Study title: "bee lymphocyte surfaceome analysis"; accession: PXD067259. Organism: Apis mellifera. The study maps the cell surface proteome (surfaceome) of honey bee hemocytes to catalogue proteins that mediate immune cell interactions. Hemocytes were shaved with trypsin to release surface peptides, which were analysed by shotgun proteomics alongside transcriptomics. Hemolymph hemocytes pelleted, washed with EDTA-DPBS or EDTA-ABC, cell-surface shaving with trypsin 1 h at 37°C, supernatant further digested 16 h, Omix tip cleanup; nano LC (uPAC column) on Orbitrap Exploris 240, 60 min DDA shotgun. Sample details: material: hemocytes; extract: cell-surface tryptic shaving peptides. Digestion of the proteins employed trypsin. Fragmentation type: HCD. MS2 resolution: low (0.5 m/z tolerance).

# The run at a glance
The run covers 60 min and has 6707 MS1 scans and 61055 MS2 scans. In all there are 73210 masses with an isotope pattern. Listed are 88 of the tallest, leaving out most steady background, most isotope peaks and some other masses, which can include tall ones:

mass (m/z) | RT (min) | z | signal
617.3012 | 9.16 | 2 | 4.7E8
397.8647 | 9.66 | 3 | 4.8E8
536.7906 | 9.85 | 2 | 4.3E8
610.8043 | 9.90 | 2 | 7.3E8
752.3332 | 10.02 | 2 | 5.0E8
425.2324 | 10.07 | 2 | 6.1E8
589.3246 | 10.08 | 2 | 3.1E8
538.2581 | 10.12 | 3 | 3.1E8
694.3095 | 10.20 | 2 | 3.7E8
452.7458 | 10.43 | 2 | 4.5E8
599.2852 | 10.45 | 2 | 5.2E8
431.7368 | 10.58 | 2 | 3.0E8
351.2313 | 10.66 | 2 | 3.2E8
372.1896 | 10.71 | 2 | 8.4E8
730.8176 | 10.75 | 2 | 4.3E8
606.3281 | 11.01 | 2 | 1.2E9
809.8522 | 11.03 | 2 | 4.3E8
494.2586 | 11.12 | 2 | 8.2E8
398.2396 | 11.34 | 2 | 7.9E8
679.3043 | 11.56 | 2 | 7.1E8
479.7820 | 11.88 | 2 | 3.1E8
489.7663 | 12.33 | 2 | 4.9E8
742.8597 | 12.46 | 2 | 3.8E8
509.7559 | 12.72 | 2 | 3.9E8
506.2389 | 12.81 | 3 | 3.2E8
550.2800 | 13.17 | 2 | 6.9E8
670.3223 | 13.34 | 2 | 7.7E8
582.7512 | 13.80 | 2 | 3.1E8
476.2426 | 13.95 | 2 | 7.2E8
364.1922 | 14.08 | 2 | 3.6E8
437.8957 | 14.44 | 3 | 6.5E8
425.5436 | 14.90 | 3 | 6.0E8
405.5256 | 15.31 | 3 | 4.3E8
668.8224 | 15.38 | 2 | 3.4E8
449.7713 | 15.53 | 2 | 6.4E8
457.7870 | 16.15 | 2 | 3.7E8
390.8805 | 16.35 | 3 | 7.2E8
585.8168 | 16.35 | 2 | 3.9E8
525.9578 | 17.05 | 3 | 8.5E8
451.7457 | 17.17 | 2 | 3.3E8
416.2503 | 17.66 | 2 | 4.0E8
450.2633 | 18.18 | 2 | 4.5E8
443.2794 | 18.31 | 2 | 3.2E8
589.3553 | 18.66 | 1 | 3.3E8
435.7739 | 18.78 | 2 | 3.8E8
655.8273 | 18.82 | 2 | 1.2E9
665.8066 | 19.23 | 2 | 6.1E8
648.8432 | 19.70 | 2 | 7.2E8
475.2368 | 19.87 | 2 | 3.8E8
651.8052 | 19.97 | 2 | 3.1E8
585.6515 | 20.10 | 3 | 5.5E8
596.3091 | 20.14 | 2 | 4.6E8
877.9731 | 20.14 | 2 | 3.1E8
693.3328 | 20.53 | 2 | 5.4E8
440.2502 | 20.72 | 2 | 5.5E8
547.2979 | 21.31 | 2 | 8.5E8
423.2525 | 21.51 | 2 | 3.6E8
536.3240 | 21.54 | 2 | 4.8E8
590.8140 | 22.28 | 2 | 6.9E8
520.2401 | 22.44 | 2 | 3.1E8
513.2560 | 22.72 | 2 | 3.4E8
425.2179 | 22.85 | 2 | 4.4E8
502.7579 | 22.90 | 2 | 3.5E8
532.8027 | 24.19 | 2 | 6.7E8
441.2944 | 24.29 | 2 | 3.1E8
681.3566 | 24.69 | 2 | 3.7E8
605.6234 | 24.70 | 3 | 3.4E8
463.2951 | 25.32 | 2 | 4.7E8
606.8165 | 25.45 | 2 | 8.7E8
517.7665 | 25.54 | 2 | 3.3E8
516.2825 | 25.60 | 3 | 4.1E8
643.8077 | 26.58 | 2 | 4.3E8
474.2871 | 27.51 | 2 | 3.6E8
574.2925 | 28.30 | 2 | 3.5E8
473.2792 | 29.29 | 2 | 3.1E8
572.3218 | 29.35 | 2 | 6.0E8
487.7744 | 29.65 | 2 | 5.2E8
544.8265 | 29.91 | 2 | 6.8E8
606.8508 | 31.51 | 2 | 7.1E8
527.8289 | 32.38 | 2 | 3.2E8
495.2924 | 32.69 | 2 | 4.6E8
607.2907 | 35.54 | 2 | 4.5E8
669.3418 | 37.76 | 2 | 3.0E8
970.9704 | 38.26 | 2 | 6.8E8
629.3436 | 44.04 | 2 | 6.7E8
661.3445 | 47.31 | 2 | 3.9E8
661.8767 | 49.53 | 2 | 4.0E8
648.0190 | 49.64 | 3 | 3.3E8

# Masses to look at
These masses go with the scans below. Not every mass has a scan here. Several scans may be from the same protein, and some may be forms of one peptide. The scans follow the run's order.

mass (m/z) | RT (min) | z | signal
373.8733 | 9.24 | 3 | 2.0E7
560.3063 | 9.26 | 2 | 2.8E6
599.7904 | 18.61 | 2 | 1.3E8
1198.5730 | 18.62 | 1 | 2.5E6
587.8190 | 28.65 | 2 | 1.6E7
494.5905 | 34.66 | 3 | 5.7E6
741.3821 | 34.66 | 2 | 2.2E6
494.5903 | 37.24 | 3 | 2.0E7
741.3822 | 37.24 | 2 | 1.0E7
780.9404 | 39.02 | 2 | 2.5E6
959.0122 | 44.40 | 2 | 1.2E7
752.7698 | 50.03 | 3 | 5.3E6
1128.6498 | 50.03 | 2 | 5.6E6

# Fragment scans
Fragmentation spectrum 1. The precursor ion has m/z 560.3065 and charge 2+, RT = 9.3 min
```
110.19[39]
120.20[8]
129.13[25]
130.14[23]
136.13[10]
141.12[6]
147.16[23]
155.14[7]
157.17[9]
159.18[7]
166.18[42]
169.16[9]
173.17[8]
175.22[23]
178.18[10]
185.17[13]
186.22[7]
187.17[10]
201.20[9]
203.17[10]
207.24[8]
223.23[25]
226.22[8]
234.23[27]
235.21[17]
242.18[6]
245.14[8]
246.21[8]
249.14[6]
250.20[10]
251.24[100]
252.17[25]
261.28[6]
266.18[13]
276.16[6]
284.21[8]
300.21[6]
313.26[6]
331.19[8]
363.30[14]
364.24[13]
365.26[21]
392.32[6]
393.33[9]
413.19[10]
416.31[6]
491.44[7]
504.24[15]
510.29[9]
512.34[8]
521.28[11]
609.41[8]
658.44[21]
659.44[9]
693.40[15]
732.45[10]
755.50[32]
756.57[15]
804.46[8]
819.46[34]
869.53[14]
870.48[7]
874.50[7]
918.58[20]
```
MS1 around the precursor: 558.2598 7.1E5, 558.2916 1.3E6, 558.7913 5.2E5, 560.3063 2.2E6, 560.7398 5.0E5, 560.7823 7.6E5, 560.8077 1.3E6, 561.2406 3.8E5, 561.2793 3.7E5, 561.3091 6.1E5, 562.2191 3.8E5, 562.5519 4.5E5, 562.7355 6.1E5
Top candidate: LHNPHQFVK
Confidence: almost certain
Alternative assignments: n/a
Source protein: Hemocytin isoform X1 (LOC411597, A0A7M7GRN2)
Peaks accounted for: 110.19 [Imm-H], 120.20 [Imm-F], 129.13 [y1-H2O], 147.16 [y1], 223.23 [a2], 246.21 [y2], 251.24 [b2], 261.28 [y4²⁺], 300.21 [b5²⁺], 365.26 [b3], 393.33 [y3], 521.28 [y4], 658.44 [y5], 659.44 [y5 iso1], 755.50 [y6], 756.57 [y6 iso1], 869.53 [y7], 870.48 [y7 iso1], 874.50 [b7]

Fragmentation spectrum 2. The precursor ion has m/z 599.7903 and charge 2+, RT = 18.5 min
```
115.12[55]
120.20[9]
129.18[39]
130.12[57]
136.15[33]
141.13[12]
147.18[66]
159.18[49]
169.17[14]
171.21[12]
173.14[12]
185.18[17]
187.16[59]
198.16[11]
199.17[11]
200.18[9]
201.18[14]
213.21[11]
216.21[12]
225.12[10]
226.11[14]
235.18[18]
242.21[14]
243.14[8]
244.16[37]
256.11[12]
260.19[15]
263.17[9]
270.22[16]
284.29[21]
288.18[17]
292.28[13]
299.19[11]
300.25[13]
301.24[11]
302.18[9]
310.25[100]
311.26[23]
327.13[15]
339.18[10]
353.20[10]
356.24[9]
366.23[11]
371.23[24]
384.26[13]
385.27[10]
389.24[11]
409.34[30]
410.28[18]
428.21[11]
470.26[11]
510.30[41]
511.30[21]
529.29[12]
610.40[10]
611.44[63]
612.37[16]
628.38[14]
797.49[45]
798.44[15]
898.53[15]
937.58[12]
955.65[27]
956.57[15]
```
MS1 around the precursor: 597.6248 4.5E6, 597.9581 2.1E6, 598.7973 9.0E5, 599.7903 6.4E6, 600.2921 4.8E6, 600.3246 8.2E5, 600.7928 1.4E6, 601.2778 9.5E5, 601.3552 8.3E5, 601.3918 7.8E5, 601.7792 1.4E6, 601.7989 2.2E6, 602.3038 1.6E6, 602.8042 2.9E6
Top candidate: GGEGTWTTVYK
Confidence: almost certain
Alternative assignments: n/a
Source protein: Hemocytin isoform X1 (LOC411597, A0A7M7GRN2)
Peaks accounted for: 115.12 [b2], 129.18 [y1-H2O], 130.12 [y1-NH3], 136.15 [Imm-Y], 147.18 [y1], 159.18 [Imm-W], 216.21 [a3], 226.11 [b3-H2O], 244.16 [b3], 292.28 [y2-H2O], 310.25 [y2], 384.26 [b5-H2O], 409.34 [y3], 510.30 [y4], 611.44 [y5], 612.37 [y5 iso1], 797.49 [y6], 798.44 [y6 iso1], 898.53 [y7], 937.58 [y8-H2O], 955.65 [y8], 956.57 [y8 iso1]

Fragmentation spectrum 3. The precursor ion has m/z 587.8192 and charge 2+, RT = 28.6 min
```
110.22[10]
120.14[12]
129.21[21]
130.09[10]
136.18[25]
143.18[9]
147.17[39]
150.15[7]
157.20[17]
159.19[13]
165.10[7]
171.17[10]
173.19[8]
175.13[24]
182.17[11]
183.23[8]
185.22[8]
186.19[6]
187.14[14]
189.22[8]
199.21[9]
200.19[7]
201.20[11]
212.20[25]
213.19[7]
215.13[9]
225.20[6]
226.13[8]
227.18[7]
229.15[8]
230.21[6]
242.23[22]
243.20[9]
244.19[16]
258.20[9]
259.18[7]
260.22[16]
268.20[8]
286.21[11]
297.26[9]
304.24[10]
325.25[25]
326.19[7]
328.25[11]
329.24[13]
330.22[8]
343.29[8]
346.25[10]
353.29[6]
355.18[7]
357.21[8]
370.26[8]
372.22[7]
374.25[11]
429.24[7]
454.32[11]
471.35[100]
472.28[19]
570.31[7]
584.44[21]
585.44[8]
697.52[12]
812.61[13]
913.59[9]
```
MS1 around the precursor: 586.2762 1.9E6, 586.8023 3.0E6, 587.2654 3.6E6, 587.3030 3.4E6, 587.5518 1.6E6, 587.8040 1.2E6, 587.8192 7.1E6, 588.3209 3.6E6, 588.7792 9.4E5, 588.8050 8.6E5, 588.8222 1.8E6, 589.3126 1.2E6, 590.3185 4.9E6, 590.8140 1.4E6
Top candidate: SSSTDLLPNLK
Confidence: almost certain
Alternative assignments: n/a
Source protein: Hemocytin isoform X1 (LOC411597, A0A7M7GRN2)
Peaks accounted for: 129.21 [y1-H2O], 147.17 [y1 or a2], 157.20 [b2-H2O], 175.13 [b2], 242.23 [y2-H2O], 244.19 [b3-H2O], 260.22 [y2], 357.21 [y3-NH3], 374.25 [y3], 454.32 [y4-NH3], 471.35 [y4], 472.28 [y4 iso1], 584.44 [y5], 585.44 [y5 iso1], 697.52 [y6], 812.61 [y7], 913.59 [y8]

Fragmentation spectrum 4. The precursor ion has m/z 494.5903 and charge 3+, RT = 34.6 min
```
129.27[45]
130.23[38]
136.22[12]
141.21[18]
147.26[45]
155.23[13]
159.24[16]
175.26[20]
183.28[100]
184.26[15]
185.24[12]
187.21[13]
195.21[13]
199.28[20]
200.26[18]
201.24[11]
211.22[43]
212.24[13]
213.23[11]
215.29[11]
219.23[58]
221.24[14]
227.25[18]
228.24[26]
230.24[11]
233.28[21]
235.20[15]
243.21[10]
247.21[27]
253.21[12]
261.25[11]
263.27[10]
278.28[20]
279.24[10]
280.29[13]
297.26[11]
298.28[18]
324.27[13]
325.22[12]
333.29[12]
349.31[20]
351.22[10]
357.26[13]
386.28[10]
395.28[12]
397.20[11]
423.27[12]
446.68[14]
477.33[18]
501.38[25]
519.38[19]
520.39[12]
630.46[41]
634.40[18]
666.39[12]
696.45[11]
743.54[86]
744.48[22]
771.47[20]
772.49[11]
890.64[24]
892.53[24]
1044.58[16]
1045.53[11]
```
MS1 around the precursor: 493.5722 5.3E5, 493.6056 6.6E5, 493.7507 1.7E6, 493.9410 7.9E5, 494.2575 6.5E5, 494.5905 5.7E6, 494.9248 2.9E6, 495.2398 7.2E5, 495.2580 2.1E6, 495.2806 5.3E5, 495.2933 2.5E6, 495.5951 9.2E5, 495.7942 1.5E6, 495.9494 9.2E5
Top candidate: INPLSWHN(deam)GIAMK
Confidence: almost certain
Alternative assignments: n/a
Source protein: Hemocytin isoform X1 (LOC411597, A0A7M7GRN2)
Peaks accounted for: 129.27 [y1-H2O], 147.26 [y1], 159.24 [Imm-W], 175.26 [y3²⁺], 211.22 [b2-NH3], 228.24 [b2], 261.25 [y2-NH3], 278.28 [y2], 297.26 [a3], 349.31 [y3], 386.28 [y7²⁺], 501.38 [y5-H2O], 519.38 [y5], 634.40 [y6], 771.47 [y7], 772.49 [y7 iso1], 1044.58 [y9], 1045.53 [y9 iso1]

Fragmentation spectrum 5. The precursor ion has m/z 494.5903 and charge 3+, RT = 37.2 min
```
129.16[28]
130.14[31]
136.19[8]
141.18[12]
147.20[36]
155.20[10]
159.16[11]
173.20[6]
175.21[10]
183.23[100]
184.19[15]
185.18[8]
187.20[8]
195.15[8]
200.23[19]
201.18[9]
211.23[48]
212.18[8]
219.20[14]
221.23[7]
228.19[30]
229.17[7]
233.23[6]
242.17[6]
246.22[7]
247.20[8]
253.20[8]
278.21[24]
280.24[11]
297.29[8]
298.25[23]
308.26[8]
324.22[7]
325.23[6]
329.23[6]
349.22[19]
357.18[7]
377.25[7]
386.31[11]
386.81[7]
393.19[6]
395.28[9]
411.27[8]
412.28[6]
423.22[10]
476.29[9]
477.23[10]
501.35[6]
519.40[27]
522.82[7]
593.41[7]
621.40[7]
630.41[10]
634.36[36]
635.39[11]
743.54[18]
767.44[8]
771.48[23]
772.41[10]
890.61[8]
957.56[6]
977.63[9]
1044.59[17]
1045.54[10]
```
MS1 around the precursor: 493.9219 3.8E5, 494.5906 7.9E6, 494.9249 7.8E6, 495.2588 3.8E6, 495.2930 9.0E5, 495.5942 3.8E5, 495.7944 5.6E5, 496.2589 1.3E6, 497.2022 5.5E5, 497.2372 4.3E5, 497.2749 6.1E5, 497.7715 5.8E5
Same precursor as scan 4, but 3 min later. The peaks in common include that scan's y2, y3, y3²⁺, y5, y6, y7, y7²⁺ and y9.
Top candidate: INPLSWHN(deam)GIAMK
Confidence: almost certain
Alternative assignments: n/a
Source protein: Hemocytin isoform X1 (LOC411597, A0A7M7GRN2)
Peaks accounted for: 129.16 [y1-H2O], 130.14 [y1-NH3], 147.20 [y1], 159.16 [Imm-W], 175.21 [y3²⁺], 200.23 [a2], 228.19 [b2], 278.21 [y2], 297.29 [a3], 308.26 [b3-NH3], 349.22 [y3], 386.31 [y7²⁺], 501.35 [y5-H2O], 519.40 [y5], 522.82 [y9²⁺], 634.36 [y6], 635.39 [y6 iso1], 771.48 [y7], 772.41 [y7 iso1], 957.56 [y8], 1044.59 [y9], 1045.54 [y9 iso1]

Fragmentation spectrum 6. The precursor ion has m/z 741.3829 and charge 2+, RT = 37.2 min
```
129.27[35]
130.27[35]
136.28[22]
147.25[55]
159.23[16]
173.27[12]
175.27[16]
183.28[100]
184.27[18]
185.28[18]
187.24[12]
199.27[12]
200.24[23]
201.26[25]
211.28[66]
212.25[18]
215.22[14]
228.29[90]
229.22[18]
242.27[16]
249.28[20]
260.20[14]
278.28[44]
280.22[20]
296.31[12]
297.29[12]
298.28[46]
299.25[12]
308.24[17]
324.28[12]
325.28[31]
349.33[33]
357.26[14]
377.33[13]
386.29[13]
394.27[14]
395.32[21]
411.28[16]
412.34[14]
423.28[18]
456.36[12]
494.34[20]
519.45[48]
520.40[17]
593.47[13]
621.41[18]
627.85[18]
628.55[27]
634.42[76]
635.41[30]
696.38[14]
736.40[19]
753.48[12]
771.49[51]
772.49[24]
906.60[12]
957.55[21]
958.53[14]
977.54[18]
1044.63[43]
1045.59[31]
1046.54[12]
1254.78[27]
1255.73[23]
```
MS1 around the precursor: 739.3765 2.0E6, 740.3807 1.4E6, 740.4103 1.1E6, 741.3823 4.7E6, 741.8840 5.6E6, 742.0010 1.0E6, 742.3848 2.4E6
Same neutral mass as scan 4, at another charge, but 3 min later. Shared peaks include that scan's y1, y2, y3, y5, y6, y7, y7²⁺ and y9.
Top candidate: INPLSWHN(deam)GIAMK
Confidence: almost certain
Alternative assignments: n/a
Source protein: Hemocytin isoform X1 (LOC411597, A0A7M7GRN2)
Peaks accounted for: 129.27 [y1-H2O], 147.25 [y1], 159.23 [Imm-W], 200.24 [a2], 211.28 [b2-NH3], 228.29 [b2], 260.20 [y2-H2O], 278.28 [y2], 297.29 [a3], 308.24 [b3-NH3], 325.28 [b3], 349.33 [y3], 386.29 [y7²⁺], 519.45 [y5], 520.40 [y5 iso1], 627.85 [y11²⁺], 634.42 [y6], 635.41 [y6 iso1], 771.49 [y7], 772.49 [y7 iso1], 957.55 [y8], 958.53 [y8 iso1], 1044.63 [y9], 1045.59 [y9 iso1], 1254.78 [y11], 1255.73 [y11 iso1]

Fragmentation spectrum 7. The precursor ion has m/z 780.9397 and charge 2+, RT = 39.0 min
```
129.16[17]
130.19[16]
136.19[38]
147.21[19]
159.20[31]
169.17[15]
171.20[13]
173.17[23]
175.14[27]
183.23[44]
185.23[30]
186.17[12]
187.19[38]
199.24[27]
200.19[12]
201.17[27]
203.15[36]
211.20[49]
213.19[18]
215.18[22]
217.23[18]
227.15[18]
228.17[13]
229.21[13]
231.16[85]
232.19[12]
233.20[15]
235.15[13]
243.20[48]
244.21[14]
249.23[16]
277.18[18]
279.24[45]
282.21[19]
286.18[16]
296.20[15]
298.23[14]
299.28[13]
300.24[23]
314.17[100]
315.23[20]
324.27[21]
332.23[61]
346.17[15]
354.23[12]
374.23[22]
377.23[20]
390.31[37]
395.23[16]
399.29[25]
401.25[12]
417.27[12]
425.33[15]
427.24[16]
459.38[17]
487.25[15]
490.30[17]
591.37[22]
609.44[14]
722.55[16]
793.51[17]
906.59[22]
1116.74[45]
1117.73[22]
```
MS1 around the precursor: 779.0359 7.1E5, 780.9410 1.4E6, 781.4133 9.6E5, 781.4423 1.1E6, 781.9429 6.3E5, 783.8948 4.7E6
Top candidate: TETIPIITTTITEK
Confidence: almost certain
Alternative assignments: n/a
Source protein: Hemocytin isoform X1 (LOC411597, A0A7M7GRN2)
Peaks accounted for: 129.16 [y1-H2O], 147.21 [y1], 203.15 [a2], 213.19 [b2-H2O], 231.16 [b2], 314.17 [b3-H2O], 332.23 [b3], 377.23 [y3], 417.27 [a4], 427.24 [b4-H2O], 490.30 [y4], 591.37 [y5], 793.51 [y7], 906.59 [y8], 1116.74 [y10], 1117.73 [y10 iso1]

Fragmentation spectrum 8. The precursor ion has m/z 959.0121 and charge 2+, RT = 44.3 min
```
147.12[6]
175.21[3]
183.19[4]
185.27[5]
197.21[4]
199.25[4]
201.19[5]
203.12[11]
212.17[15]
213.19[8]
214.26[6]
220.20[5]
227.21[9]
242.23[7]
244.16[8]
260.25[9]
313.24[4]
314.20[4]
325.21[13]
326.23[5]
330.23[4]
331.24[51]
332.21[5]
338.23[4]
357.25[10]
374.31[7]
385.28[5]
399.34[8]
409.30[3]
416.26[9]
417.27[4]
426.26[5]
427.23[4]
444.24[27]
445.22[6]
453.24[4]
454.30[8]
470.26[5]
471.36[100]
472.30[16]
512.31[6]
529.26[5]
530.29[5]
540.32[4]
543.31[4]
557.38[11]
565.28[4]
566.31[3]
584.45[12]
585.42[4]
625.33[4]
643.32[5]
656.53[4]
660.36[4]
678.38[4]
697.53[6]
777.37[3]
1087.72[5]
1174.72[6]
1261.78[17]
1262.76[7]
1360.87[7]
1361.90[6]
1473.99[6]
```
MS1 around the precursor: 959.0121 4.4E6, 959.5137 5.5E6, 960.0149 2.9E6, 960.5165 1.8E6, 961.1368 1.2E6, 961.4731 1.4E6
Relative to scan 3, the neutral mass is about 742.39 Da heavier. Shared peaks include that scan's y2, y3, y4, y5 and y6.
Top candidate: SDQILVSSSSTDLLPNLK
Confidence: almost certain
Alternative assignments: n/a
Source protein: Hemocytin isoform X1 (LOC411597, A0A7M7GRN2)
Peaks accounted for: 147.12 [y1], 175.21 [a2], 185.27 [b2-H2O], 203.12 [b2], 242.23 [y2-H2O], 260.25 [y2], 313.24 [b3-H2O], 331.24 [b3], 357.25 [y3-NH3], 374.31 [y3], 416.26 [a4], 426.26 [b4-H2O], 444.24 [b4], 445.22 [b4 iso1], 454.30 [y4-NH3], 471.36 [y4], 472.30 [y4 iso1], 540.32 [b5-NH3], 557.38 [b5], 584.45 [y5], 585.42 [y5 iso1], 656.53 [b6], 697.53 [y6], 1174.72 [y11], 1261.78 [y12], 1262.76 [y12 iso1], 1360.87 [y13], 1361.90 [y13 iso1], 1473.99 [y14]

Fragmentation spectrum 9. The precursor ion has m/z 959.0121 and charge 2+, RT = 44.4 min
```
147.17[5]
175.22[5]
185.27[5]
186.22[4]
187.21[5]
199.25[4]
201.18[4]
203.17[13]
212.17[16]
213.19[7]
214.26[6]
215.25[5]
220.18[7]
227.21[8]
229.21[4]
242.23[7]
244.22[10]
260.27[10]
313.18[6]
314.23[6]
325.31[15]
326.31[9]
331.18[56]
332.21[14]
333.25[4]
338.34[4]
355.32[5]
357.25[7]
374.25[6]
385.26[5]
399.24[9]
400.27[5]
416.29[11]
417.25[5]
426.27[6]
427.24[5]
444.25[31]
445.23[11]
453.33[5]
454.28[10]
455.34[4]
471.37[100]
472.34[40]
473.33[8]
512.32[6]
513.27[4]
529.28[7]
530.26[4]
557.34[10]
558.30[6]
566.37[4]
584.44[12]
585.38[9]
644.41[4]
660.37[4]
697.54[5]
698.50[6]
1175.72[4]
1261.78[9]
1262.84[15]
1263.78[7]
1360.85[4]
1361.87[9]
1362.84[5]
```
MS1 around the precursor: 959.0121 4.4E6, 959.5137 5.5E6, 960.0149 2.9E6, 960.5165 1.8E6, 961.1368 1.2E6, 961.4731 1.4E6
The same precursor as scan 8 and at about the same time. The peaks in common include scan 8's y1, y2, y3, y4, y5, y6, y12 and y13.
Top candidate: SDQILVSSSSTDLLPNLK
Confidence: almost certain
Alternative assignments: n/a
Source protein: Hemocytin isoform X1 (LOC411597, A0A7M7GRN2)
Peaks accounted for: 147.17 [y1], 175.22 [a2], 203.17 [b2], 242.23 [y2-H2O], 260.27 [y2], 313.18 [b3-H2O], 314.23 [b3-NH3], 331.18 [b3], 357.25 [y3-NH3], 374.25 [y3], 416.29 [a4], 426.27 [b4-H2O], 444.25 [b4], 445.23 [b4 iso1], 453.33 [y4-H2O], 454.28 [y4-NH3], 471.37 [y4], 472.34 [y4 iso1], 529.28 [a5], 557.34 [b5], 566.37 [y5-H2O], 584.44 [y5], 697.54 [y6], 1261.78 [y12], 1360.85 [y13]

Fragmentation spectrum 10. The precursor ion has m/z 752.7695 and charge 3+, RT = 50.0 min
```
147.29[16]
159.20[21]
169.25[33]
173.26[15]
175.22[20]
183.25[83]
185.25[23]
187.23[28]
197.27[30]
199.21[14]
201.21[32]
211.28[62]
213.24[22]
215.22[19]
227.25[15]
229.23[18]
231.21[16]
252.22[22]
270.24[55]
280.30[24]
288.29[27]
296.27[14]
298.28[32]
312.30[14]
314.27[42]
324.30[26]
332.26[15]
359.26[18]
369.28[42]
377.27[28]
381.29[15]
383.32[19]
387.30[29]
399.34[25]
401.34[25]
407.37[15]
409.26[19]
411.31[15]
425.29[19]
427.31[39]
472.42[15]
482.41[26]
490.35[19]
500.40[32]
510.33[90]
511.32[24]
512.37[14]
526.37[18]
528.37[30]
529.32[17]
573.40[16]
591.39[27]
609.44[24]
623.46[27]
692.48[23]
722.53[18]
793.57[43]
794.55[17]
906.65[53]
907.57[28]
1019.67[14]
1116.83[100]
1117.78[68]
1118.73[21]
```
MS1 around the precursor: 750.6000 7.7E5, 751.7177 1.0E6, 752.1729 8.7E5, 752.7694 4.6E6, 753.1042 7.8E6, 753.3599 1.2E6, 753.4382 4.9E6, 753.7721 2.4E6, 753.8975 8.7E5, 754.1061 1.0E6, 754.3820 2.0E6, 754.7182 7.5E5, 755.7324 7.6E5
Against scan 7, the neutral mass is about 695.42 Da heavier. Recurring here: scan 7's y1, y3, y4, y5, y7, y8 and y10.
Top candidate: VSTVIPVTETIPIITTTITEK
Confidence: almost certain
Alternative assignments: n/a
Source protein: Hemocytin isoform X1 (LOC411597, A0A7M7GRN2)
Peaks accounted for: 147.29 [y1], 159.20 [a2], 169.25 [b2-H2O], 187.23 [b2], 270.24 [b3-H2O], 288.29 [b3], 296.27 [y5²⁺], 369.28 [b4-H2O], 377.27 [y3], 387.30 [b4], 472.42 [y4-H2O or a5], 482.41 [b5-H2O], 490.35 [y4], 500.40 [b5], 510.33 [y9²⁺], 573.40 [y5-H2O], 591.39 [y5], 692.48 [y6], 793.57 [y7], 794.55 [y7 iso1], 906.65 [y8], 907.57 [y8 iso1], 1019.67 [y9], 1116.83 [y10], 1117.78 [y10 iso1]

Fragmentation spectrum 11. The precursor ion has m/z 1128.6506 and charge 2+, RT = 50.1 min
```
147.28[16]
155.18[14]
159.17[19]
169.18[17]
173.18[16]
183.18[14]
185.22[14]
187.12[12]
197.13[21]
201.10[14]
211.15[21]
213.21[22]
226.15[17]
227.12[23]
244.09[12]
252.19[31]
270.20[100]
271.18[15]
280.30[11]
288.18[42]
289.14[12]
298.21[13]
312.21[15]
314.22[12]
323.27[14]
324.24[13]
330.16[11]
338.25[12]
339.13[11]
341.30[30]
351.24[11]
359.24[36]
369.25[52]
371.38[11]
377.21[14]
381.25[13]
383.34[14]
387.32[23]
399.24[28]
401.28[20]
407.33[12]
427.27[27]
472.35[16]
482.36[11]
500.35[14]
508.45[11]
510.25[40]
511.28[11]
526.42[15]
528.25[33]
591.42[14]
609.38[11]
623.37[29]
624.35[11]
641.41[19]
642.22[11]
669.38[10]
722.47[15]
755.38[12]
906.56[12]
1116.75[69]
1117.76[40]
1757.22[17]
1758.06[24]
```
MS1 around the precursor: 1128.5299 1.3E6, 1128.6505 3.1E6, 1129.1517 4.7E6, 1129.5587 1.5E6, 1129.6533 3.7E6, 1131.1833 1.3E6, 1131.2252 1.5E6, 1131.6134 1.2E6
The same neutral mass as scan 10, in a different charge state and at about the same time. The peaks in common include scan 10's b3, b4, b5, y1, y3, y5, y8 and y10.
Top candidate: VSTVIPVTETIPIITTTITEK
Confidence: highly likely
Alternative assignments: n/a
Source protein: Hemocytin isoform X1 (LOC411597, A0A7M7GRN2)
Peaks accounted for: 147.28 [y1], 159.17 [a2], 169.18 [b2-H2O], 187.12 [b2], 270.20 [b3-H2O], 288.18 [b3], 359.24 [a4 or y3-H2O], 369.25 [b4-H2O], 377.21 [y3], 387.32 [b4], 472.35 [a5 or y4-H2O], 482.36 [b5-H2O], 500.35 [b5], 591.42 [y5], 906.56 [y8], 1116.75 [y10], 1117.76 [y10 iso1], 1757.22 [y16]

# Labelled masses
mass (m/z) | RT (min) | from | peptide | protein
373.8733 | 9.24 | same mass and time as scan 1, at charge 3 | LHNPHQFVK | Hemocytin isoform X1 (A0A7M7GRN2)
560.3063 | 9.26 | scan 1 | LHNPHQFVK | Hemocytin isoform X1 (A0A7M7GRN2)
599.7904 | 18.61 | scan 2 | GGEGTWTTVYK | Hemocytin isoform X1 (A0A7M7GRN2)
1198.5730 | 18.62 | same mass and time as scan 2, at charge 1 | GGEGTWTTVYK | Hemocytin isoform X1 (A0A7M7GRN2)
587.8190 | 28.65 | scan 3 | SSSTDLLPNLK | Hemocytin isoform X1 (A0A7M7GRN2)
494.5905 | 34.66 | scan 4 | INPLSWHN(deam)GIAMK | Hemocytin isoform X1 (A0A7M7GRN2)
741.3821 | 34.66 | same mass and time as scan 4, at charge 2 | INPLSWHN(deam)GIAMK | Hemocytin isoform X1 (A0A7M7GRN2)
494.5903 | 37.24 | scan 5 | INPLSWHN(deam)GIAMK | Hemocytin isoform X1 (A0A7M7GRN2)
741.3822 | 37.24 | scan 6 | INPLSWHN(deam)GIAMK | Hemocytin isoform X1 (A0A7M7GRN2)
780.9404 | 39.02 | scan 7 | TETIPIITTTITEK | Hemocytin isoform X1 (A0A7M7GRN2)
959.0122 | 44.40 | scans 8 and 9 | SDQILVSSSSTDLLPNLK | Hemocytin isoform X1 (A0A7M7GRN2)
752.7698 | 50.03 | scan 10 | VSTVIPVTETIPIITTTITEK | Hemocytin isoform X1 (A0A7M7GRN2)
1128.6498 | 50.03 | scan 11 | VSTVIPVTETIPIITTTITEK | Hemocytin isoform X1 (A0A7M7GRN2)

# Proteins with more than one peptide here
- Scans 1, 2, 3, 4, 5, 6, 7, 8, 9, 10 and 11: 7 peptides of Hemocytin isoform X1 (LOC411597, A0A7M7GRN2). These scans cover residues 2113-2125, 2135-2155, 2174-2191, 2202-2210 and 2226-2236 of its 3923 residues.